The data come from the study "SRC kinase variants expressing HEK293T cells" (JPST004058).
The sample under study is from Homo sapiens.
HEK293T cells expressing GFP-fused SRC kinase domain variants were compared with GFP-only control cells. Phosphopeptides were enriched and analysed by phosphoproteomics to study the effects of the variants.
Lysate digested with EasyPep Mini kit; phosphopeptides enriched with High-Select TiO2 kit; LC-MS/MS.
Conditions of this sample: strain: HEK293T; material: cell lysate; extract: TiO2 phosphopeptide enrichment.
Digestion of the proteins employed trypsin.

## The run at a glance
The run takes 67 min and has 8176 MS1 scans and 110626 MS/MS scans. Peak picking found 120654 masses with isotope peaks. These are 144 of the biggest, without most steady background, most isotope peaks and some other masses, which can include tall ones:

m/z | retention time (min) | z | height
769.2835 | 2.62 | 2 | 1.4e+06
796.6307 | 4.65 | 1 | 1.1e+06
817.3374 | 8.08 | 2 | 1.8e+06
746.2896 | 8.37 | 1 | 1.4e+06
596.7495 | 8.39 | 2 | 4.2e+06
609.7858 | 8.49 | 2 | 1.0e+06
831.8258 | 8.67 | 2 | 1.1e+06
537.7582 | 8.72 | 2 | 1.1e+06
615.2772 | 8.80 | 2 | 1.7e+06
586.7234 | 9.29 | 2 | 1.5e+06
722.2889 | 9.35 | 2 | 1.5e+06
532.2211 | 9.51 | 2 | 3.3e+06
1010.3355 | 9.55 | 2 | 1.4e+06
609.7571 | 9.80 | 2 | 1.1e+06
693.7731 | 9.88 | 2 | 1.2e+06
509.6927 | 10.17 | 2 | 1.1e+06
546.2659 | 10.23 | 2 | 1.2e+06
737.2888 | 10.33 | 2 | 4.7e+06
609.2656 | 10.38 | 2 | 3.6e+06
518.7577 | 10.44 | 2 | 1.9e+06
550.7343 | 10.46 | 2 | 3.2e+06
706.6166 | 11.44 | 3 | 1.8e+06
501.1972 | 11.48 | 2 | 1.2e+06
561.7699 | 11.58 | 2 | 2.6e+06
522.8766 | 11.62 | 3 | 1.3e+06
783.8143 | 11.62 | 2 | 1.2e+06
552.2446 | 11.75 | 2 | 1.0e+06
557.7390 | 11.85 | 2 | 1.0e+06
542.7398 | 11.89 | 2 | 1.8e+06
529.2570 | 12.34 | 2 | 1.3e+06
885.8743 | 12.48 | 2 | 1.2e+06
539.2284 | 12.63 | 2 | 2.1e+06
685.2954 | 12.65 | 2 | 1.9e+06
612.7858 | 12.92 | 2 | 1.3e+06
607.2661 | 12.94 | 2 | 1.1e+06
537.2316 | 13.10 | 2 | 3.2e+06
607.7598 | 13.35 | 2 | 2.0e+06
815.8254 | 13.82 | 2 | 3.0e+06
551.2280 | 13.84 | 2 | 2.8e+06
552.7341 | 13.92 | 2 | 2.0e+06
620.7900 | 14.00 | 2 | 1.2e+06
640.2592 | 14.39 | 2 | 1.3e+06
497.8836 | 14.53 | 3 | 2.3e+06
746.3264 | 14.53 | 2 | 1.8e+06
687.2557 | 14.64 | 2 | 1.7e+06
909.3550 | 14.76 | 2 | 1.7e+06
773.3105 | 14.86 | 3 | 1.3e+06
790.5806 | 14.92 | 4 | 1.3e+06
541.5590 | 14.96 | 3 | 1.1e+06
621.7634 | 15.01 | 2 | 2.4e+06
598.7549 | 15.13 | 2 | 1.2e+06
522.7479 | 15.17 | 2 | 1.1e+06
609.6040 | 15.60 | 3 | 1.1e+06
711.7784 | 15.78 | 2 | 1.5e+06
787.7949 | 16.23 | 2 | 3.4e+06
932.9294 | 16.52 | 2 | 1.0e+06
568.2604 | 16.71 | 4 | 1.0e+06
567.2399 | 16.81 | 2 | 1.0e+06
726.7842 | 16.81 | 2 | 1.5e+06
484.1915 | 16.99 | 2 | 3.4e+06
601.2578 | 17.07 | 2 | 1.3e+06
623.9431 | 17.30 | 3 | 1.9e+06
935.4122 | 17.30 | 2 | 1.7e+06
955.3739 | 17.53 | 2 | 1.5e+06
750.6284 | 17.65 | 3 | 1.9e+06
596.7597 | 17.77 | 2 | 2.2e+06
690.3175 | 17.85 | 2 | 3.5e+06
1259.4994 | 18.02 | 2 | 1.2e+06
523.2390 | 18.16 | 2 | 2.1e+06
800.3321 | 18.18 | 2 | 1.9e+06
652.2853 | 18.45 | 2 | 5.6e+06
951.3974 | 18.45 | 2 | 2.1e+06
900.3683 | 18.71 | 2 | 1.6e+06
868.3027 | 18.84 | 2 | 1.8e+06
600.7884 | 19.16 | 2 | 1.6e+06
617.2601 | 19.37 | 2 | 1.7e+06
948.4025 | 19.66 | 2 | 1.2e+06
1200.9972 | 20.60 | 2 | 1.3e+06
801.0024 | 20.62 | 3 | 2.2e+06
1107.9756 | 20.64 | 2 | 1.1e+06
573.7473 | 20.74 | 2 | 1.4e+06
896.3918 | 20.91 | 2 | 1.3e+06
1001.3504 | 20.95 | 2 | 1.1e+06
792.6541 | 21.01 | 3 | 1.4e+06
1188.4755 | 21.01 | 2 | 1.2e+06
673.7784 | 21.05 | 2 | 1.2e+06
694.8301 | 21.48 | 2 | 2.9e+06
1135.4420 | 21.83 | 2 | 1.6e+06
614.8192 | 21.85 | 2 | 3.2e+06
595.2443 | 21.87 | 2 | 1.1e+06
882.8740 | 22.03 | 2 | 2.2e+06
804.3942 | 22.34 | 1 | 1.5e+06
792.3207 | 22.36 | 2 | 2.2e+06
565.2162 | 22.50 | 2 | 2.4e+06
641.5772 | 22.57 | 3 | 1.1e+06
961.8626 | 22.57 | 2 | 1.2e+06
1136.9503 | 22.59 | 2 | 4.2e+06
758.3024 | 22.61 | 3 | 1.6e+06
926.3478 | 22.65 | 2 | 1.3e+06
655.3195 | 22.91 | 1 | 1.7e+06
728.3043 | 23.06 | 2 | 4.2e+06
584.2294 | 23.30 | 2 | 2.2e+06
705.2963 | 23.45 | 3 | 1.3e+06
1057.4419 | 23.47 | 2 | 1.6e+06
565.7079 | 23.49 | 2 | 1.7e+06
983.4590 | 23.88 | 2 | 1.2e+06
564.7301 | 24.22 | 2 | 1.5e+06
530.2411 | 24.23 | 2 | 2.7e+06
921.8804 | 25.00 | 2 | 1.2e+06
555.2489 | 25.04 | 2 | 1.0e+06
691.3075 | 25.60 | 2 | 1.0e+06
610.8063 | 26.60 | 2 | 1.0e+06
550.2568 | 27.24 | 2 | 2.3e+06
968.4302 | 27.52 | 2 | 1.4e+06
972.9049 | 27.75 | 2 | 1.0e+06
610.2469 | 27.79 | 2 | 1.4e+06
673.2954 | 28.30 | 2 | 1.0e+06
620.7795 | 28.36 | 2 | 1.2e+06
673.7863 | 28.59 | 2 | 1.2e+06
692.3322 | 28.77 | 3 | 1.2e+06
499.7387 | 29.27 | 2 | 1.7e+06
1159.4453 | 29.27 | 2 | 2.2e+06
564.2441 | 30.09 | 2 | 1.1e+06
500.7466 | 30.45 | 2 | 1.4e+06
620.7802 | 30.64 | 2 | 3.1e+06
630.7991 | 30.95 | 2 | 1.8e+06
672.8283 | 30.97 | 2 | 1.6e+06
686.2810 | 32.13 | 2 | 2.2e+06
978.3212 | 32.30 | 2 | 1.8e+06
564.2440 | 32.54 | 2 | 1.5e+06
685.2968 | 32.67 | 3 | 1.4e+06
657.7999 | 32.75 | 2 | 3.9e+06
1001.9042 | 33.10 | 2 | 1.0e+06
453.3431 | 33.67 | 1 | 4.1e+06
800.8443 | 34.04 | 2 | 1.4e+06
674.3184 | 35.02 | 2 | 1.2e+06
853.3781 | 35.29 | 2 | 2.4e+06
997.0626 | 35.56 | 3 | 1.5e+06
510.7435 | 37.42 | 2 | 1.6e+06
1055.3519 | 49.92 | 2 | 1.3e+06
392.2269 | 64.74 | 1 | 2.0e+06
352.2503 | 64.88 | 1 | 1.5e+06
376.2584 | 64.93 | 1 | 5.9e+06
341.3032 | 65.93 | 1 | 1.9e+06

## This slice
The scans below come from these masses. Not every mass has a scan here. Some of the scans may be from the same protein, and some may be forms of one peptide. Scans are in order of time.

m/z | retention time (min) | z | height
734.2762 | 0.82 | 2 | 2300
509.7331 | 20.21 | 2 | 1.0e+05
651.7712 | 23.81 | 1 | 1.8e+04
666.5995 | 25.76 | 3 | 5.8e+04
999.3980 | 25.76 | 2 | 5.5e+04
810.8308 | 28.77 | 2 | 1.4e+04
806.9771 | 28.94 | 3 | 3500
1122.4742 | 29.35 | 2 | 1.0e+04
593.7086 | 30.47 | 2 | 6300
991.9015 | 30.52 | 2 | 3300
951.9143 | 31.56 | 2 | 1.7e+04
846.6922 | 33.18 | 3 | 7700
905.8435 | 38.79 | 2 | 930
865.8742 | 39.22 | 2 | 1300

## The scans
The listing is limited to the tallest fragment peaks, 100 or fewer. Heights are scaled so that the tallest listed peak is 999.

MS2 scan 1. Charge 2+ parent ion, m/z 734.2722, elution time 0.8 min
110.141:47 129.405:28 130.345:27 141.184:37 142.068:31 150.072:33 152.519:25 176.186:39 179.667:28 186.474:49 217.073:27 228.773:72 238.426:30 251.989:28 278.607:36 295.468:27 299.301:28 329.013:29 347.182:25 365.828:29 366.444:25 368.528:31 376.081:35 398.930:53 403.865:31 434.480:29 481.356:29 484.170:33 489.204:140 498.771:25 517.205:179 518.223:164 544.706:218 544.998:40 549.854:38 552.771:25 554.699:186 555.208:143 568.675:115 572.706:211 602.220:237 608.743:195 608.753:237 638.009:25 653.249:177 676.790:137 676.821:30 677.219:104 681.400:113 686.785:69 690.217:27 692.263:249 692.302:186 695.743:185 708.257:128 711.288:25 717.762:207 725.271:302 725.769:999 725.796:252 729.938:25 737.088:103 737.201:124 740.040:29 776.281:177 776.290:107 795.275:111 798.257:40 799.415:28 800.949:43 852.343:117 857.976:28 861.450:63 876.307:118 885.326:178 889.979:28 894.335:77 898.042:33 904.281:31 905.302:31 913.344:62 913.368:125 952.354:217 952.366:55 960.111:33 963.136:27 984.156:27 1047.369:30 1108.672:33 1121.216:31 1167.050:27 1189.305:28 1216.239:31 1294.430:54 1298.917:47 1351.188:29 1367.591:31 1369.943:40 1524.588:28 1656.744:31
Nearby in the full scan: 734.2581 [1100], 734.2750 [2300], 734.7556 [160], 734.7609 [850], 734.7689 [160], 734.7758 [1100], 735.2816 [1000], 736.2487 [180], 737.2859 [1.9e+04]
Best candidate: YTDHGSDHHY[+79.9663]R [90%]
Explained peaks:
b(4)	517.205
y(8)++	544.706
y(3)	555.208
y(9)++	602.220
y(4)	692.263
prec-H2O++	725.271
prec-NH3++	725.769
b(7)	776.281
y(6)-H2O	876.307
y(6)	894.335
b(8)	913.344

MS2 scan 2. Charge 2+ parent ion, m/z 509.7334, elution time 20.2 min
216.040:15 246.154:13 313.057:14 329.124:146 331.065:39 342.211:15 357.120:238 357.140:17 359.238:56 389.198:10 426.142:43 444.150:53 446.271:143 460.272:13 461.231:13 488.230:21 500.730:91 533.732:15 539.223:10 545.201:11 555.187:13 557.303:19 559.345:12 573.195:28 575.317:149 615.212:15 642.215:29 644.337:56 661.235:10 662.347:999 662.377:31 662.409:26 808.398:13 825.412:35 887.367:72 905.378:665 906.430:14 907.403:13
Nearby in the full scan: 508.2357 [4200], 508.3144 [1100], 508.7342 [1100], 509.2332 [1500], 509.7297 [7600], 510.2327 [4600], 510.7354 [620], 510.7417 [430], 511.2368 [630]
Best candidate: LY[+79.9663]SESLAR [99%]
Explained peaks:
imm Y(ph)	216.040
y(2)	246.154
a(2)	329.124
y(3)-NH3	342.211
b(2)	357.120
y(3)	359.238
b(3)-H2O	426.142
b(3)	444.150
y(4)	446.271
prec-H2O++	500.730
a(4)	545.201
b(4)-H2O	555.187
y(5)-H2O	557.303
b(4)	573.195
y(5)	575.317
b(5)-H2O	642.215
y(6)-H2O	644.337
y(6)	662.347
y(7)-H2O	887.367
y(7)	905.378

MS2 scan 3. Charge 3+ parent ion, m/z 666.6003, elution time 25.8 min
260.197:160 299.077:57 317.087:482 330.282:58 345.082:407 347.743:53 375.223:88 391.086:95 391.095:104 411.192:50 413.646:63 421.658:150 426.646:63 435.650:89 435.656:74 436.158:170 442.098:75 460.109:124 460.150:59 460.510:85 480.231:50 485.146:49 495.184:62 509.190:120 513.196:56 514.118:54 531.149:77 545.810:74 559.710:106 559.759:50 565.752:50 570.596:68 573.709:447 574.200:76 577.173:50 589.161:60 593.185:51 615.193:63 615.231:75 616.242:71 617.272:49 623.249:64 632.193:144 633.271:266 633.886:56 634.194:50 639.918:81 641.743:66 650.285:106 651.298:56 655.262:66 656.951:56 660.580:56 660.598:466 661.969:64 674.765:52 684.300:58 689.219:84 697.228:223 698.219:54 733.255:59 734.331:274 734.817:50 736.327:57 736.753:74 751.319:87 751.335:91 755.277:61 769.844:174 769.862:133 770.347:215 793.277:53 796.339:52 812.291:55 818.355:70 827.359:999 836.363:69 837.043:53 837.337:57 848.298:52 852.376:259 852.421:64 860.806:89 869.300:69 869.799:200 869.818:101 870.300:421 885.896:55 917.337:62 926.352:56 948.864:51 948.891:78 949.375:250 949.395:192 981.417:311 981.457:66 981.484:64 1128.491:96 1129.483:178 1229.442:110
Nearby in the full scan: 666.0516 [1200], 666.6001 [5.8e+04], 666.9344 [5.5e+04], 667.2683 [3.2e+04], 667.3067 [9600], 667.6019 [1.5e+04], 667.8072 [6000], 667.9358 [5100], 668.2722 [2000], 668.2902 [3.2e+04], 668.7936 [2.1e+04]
Best candidate: TY[+79.9663]DATTHFETTC[+57.0215]DDIK [99%]
Explained peaks:
y(2)	260.197
a(2)	317.087
b(2)	345.082
y(3)	375.223
int. C[+57.0215]DD	391.095
b(7)-H2O++	426.646
b(7)++	435.656
b(3)-H2O	442.098
b(3)	460.109
b(8)++	509.190
b(4)	531.149
b(9)++	573.709
b(10)-H2O++	615.231
b(5)	632.193
y(10)++	633.271
y(5)	650.285
prec-H2O+++	660.598
b(11)++	674.765
b(6)	733.255
y(12)++	734.331
y(6)	751.335
y(13)++	769.844
y(13)++ iso1	770.347
b(13)++	812.291
y(14)-H2O++	818.355
y(14)++	827.359
y(7)	852.376
b(14)-H2O++	860.806
b(14)++	869.799
b(7)	870.300
b(15)-H2O++	917.337
b(15)++	926.352
y(15)++	948.864
y(8)	981.417
y(9)	1128.491
b(10)-H2O	1229.442

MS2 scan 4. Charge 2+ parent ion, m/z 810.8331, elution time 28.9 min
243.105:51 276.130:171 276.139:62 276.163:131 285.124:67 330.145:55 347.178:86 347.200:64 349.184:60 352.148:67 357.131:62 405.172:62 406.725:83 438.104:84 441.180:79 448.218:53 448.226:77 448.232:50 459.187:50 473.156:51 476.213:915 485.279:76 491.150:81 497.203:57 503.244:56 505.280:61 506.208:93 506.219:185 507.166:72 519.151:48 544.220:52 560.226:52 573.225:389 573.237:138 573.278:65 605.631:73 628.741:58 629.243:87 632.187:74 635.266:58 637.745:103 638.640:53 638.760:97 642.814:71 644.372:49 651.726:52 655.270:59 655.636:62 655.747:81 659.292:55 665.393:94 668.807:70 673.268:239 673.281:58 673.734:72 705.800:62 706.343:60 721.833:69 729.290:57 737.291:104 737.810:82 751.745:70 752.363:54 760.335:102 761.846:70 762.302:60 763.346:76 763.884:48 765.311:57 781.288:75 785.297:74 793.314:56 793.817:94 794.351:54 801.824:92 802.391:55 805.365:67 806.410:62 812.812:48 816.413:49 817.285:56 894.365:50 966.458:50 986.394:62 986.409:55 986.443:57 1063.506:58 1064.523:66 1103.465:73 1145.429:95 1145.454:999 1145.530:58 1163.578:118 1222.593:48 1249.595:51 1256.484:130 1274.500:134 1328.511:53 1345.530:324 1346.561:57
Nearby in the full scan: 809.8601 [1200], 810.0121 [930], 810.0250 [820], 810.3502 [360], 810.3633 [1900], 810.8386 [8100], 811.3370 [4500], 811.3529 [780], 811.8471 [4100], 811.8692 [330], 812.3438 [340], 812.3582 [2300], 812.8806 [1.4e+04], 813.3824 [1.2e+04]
Best candidate: FQAEPY[+79.9663]GLEDDTR [99%]
Explained peaks:
b(2)	276.130
y(2)	276.163
b(3)-NH3	330.145
b(3)	347.178
a(4)	448.218
b(4)-NH3	459.187
b(4)	476.213
y(4)	506.219
y(9)++	573.225
b(5)	573.278
y(10)-H2O++	628.741
y(10)-NH3++	629.243
y(5)	635.266
y(10)++	637.745
y(11)++	673.268
y(12)++	737.291
prec-H3PO4++	761.846
prec-H2O++	801.824
y(7)	805.365
b(8)	986.409
y(9)	1145.454
y(10)-H2O	1256.484
y(10)	1274.500
y(11)-NH3	1328.511
y(11)	1345.530

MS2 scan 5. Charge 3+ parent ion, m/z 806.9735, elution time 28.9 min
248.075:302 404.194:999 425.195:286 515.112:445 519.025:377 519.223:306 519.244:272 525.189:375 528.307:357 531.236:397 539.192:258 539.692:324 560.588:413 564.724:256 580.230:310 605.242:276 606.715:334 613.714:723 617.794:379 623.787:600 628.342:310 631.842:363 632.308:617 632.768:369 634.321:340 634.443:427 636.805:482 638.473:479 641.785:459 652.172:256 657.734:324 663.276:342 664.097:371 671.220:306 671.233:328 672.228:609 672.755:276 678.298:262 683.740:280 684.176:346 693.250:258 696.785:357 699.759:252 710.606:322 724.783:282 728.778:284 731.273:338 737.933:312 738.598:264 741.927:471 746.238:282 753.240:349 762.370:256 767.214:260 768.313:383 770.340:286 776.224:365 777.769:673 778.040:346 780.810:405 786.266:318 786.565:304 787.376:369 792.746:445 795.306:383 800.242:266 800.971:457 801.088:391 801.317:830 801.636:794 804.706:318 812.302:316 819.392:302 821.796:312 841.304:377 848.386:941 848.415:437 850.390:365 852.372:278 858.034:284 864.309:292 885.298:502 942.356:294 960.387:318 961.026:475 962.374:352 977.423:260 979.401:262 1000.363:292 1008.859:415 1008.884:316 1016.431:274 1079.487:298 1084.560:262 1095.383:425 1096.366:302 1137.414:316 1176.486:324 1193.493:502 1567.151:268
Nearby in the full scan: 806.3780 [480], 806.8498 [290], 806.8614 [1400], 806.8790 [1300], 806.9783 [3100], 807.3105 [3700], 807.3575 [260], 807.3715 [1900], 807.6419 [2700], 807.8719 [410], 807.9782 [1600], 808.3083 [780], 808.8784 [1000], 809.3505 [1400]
Best candidate: IEHDGS[+79.9663]SGMTMDTESEIDPC[+57.0215]K [50%] / IEHDGSS[+79.9663]GMTMDTESEIDPC[+57.0215]K [35%]
These differ only in where the modification sits.
Explained peaks, assuming the first:
y(3)	404.194
y(4)	519.223
y(9)-NH3++	531.236
b(10)-H2O++	539.192
b(10)-H2O++ iso1	539.692
b(11)-H3PO4++	564.724
b(11)++	613.714
y(5)	632.308
b(12)++	671.233
b(13)-H3PO4++	672.755
b(15)-H3PO4++	780.810
b(14)++	786.266
prec-H2O+++	800.971
y(7)	848.386
b(16)-H2O++	885.298
y(8)-NH3	960.387
y(8)	977.423
b(10)	1095.383
y(10)-NH3	1176.486
y(10)	1193.493

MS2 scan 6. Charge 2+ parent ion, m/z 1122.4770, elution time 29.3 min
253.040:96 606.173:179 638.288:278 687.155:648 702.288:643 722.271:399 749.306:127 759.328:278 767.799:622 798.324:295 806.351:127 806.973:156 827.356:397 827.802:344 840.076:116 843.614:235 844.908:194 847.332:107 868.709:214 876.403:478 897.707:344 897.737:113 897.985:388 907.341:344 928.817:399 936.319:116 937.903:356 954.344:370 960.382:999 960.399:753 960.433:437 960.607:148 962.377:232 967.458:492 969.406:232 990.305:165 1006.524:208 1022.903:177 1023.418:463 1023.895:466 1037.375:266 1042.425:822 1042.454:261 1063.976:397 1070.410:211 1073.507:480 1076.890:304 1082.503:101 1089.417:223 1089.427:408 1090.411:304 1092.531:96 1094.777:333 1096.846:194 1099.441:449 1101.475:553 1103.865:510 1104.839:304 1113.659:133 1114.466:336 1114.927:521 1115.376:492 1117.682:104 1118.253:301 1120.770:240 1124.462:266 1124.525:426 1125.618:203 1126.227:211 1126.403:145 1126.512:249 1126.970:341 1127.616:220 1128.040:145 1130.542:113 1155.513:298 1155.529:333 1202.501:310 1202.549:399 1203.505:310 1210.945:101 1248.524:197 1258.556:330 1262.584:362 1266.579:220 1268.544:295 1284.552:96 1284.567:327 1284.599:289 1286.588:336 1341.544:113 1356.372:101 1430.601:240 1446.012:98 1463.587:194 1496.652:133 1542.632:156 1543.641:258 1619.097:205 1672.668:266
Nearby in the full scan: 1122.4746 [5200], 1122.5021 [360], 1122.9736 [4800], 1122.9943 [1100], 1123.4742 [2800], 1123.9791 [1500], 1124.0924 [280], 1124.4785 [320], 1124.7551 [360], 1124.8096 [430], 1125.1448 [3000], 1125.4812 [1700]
Best candidate: SLAADDEGGPELEPDY[+79.9663]GTATR [90%]
Explained peaks:
b(7)	702.288
b(8)	759.328
b(9)-H2O	798.324
y(15)-H2O++	827.356
y(8)	960.382
b(11)	1042.425
y(9)	1089.427
b(12)	1155.513
y(10)	1202.501
y(10) iso1	1203.505
b(13)	1284.552
b(15)	1496.652
y(14)	1542.632
y(14) iso1	1543.641

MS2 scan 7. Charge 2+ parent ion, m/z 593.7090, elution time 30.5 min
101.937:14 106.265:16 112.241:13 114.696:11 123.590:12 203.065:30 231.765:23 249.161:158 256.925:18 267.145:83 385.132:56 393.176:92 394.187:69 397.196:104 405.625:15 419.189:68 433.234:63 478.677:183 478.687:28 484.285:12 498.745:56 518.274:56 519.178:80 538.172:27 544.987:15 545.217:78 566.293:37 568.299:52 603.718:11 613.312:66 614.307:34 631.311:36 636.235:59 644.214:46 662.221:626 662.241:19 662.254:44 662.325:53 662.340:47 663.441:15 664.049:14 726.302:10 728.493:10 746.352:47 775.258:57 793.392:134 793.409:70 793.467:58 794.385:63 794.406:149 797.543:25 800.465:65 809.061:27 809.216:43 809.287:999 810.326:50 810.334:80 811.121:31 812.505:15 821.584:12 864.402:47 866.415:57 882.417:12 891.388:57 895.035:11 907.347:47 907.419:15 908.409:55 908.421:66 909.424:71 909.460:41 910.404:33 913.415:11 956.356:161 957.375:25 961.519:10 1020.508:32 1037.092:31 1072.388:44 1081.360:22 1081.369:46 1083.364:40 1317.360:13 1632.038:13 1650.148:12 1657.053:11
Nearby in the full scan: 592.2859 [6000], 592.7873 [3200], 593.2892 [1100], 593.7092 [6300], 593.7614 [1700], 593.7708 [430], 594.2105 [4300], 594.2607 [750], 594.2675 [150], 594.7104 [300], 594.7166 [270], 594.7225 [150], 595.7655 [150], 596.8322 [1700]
Best candidate: DDFFY[+79.9663]EDR [99%]
Explained peaks:
a(2)	203.065
y(3)	419.189
y(6)++	478.677
int. FFY[+79.9663]	538.172
y(4)-H2O	644.214
y(4)	662.221
y(5)	809.287
y(6)	956.356

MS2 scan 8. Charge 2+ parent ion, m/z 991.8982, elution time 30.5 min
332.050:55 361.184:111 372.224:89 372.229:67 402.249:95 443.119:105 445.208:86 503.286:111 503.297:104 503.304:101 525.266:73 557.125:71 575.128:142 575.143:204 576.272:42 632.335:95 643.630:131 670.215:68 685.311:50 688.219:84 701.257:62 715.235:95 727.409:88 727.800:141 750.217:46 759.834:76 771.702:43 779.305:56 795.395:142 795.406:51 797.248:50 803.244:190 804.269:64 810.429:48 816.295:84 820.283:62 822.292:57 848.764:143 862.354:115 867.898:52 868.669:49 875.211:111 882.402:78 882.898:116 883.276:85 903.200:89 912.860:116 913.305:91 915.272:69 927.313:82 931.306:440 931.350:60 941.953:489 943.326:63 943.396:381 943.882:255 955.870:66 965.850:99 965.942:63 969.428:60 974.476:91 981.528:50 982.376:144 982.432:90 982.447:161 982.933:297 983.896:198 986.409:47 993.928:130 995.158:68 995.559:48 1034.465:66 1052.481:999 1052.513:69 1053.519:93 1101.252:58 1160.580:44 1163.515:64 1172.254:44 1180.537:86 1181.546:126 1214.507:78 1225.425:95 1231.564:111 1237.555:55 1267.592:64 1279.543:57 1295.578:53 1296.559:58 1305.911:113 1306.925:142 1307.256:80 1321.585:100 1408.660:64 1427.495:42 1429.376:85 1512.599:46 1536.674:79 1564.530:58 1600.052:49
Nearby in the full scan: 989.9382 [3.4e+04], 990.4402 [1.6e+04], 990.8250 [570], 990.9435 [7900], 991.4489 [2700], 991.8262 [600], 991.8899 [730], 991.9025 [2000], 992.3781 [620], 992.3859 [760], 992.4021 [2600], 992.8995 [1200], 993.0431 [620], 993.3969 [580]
Best candidate: TDDY[+79.9663]LDQPC[+57.0215]YETINR [99%]
Explained peaks:
y(3)	402.249
y(4)	503.297
b(4)-H2O	557.125
b(4)	575.143
y(5)	632.335
b(5)-H2O	670.215
b(5)	688.219
y(6)	795.395
b(6)	803.244
b(7)-H2O	913.305
b(7)	931.306
y(8)-H2O	1034.465
y(8)	1052.481
y(9)-NH3	1163.515
y(9)	1180.537
y(9) iso1	1181.546
y(10)	1295.578
y(11)	1408.660
b(12)-NH3	1564.530

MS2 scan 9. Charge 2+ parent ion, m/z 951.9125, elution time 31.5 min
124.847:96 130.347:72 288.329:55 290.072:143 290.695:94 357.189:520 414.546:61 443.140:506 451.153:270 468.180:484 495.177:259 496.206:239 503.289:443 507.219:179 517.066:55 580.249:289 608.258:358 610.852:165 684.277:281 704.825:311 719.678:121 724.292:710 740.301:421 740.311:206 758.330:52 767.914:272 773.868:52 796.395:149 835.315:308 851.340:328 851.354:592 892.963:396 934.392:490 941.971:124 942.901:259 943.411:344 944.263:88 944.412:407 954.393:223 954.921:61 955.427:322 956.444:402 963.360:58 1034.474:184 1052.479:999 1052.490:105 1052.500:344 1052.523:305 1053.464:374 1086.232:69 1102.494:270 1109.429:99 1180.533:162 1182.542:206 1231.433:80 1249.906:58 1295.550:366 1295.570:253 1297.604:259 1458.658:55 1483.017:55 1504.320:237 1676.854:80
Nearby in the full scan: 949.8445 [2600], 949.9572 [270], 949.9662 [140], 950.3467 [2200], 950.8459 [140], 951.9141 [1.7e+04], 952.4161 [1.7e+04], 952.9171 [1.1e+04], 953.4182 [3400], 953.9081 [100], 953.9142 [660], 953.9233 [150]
Against scan 8, the neutral mass is about 79.97 Da lighter. The peaks in common include scan 8's y(4), y(8), y(9) and y(10). Moved by the same mass: scan 8's b(4) to 495.177, b(5) to 608.258, b(7) to 851.340.
Best candidate: TDDYLDQPC[+57.0215]YETINR [90%]
Explained peaks:
b(4)	495.177
y(4)	503.289
b(5)	608.258
y(11)++	704.825
b(7)	851.340
prec-H2O++	942.901
prec-NH3++	943.411
y(7)	955.427
y(8)-H2O	1034.474
y(8)	1052.479
y(9)	1180.533
y(10)	1295.570

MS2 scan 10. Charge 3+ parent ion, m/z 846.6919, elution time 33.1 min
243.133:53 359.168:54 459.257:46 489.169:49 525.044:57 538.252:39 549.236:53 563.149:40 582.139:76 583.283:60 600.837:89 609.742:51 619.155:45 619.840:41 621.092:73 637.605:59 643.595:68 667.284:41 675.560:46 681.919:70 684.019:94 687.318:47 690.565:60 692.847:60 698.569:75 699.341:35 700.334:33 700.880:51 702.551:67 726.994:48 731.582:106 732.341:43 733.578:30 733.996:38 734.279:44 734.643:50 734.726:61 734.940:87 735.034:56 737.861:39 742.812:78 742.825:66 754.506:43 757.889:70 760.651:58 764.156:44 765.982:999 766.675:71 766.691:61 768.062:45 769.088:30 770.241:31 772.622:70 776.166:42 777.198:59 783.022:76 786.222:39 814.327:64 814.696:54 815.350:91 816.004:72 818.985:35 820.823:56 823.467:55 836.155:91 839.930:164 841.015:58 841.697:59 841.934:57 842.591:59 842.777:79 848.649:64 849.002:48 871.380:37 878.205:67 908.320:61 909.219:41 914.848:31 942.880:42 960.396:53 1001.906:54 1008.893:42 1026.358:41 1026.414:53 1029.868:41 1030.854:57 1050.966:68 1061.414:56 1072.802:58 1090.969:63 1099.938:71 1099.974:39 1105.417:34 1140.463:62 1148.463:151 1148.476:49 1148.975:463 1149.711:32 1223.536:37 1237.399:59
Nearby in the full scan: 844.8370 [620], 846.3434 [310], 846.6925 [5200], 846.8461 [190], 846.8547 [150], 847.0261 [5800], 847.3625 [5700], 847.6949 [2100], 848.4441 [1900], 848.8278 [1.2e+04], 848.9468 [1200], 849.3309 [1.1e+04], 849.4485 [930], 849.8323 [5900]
Best candidate: EIPFNEDPNPNTHSS[+79.9663]GPST[+79.9663]PLK [15%] / EIPFNEDPNPNTHSS[+79.9663]GPS[+79.9663]TPLK [10%] / EIPFNEDPNPNTHS[+79.9663]S[+79.9663]GPSTPLK [10%] / EIPFNEDPNPNTHS[+79.9663]SGPST[+79.9663]PLK [5%]
These differ only in where the modification sits.
Explained peaks, assuming the first:
b(2)	243.133
b(5)-H2O	583.283
y(20)+++	765.982
prec-NH3+++	841.015
y(17)-H2O++	960.396
y(18)++	1026.414
y(19)-H3PO4++	1050.966
b(20)-H3PO4++	1090.969
y(19)++	1099.938
y(20)++	1148.463

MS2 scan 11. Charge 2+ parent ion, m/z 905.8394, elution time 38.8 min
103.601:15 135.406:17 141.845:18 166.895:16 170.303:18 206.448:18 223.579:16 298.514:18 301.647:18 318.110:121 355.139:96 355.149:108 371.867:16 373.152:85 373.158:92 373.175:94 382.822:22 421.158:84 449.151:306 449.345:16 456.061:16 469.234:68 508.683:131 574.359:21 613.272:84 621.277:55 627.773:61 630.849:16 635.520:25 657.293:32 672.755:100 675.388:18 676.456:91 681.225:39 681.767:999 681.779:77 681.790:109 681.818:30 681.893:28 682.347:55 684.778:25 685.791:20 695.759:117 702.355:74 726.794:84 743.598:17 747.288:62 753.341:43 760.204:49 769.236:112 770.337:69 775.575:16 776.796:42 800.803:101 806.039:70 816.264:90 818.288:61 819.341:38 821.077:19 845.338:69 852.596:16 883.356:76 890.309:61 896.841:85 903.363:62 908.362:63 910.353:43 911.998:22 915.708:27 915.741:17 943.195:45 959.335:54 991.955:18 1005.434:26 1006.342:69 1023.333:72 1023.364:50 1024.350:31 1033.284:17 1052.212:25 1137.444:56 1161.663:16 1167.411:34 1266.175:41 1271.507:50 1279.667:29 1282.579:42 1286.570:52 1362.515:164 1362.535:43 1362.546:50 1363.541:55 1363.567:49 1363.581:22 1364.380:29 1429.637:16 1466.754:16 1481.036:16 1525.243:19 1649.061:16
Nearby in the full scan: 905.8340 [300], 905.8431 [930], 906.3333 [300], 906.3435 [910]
Best candidate: EMGMPELDEY[+79.9663]TMER [90%]
Explained peaks:
b(3)	318.110
a(4)	421.158
b(4)	449.151
y(10)-H2O++	672.755
y(10)++	681.767
y(11)++	747.288
y(6)-H2O	890.309
prec-H2O++	896.841
b(8)	903.363
y(7)-NH3	1006.342
y(7)	1023.364
y(10)	1362.535
y(10) iso1	1363.541

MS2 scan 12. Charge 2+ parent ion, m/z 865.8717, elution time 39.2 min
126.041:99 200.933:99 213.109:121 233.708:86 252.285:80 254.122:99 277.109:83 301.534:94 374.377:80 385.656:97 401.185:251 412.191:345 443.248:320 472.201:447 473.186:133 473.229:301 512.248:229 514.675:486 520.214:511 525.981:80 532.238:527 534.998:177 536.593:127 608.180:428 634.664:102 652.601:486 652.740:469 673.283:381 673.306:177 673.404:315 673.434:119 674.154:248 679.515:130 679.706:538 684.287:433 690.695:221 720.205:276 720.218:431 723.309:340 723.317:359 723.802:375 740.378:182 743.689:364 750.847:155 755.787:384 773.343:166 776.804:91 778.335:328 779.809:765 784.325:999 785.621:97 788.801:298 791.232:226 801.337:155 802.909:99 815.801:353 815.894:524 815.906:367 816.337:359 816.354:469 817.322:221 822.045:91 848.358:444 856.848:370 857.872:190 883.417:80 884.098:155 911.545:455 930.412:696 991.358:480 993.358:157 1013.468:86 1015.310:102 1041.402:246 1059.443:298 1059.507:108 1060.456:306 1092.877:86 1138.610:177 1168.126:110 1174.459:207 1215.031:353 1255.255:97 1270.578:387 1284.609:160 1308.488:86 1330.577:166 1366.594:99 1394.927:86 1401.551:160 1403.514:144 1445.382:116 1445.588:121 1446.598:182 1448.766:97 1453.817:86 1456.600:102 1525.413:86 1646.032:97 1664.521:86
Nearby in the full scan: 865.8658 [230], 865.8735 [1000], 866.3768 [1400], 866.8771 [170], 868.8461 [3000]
Best candidate: WVDGVDEIQY[+79.9663]DVGR [90%]
Explained peaks:
b(3)	401.185
y(12)++	723.309
a(7)	773.343
b(7)	801.337
y(6)	817.322
y(7)	930.412
y(8)	1059.443
y(8) iso1	1060.456
y(9)	1174.459
y(11)	1330.577
y(12)	1445.588
y(12) iso1	1446.598

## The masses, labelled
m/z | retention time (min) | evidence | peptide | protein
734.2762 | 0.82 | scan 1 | YTDHGSDHHY[+79.9663]R | RBM7
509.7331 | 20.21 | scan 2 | LY[+79.9663]SESLAR | GDI2 (or a close relative)
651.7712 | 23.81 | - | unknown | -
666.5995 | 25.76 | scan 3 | TY[+79.9663]DATTHFETTC[+57.0215]DDIK | GDI2
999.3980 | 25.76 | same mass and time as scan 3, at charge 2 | TY[+79.9663]DATTHFETTC[+57.0215]DDIK | GDI2
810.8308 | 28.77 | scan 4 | FQAEPY[+79.9663]GLEDDTR | ARVCF
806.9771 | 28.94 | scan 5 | IEHDGS[+79.9663]SGMTMDTESEIDPC[+57.0215]K (site uncertain) | ZFX
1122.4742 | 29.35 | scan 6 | SLAADDEGGPELEPDY[+79.9663]GTATR | ARVCF
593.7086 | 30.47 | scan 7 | DDFFY[+79.9663]EDR | RBM7
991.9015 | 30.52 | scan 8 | TDDY[+79.9663]LDQPC[+57.0215]YETINR | GDI2
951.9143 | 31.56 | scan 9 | TDDYLDQPC[+57.0215]YETINR | GDI2
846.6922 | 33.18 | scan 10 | EIPFNEDPNPNTHSS[+79.9663]GPST[+79.9663]PLK (only a guess) | C2CD5, if the peptide is right
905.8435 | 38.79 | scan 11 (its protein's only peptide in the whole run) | EMGMPELDEY[+79.9663]TMER | JADE1 (rests on one peptide)
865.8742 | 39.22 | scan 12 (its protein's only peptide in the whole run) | WVDGVDEIQY[+79.9663]DVGR | STX16 (rests on one peptide)

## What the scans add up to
- Scans 1 and 7: 2 peptides of RNA-binding protein 7 (RBM7, Q9Y580). These scans cover residues 219-229 and 233-240 of its 266 residues.
- Scans 2, 3, 8 and 9: 3 peptides of Rab GDP dissociation inhibitor beta (GDI2, P50395). These scans cover residues 194-208, 211-218 and 403-418 of its 445 residues. 1 of the peptides could also come from a close relative.
- Scans 4 and 6: 2 peptides of Splicing regulator ARVCF (ARVCF, O00192). These scans cover residues 254-287 of its 962 residues.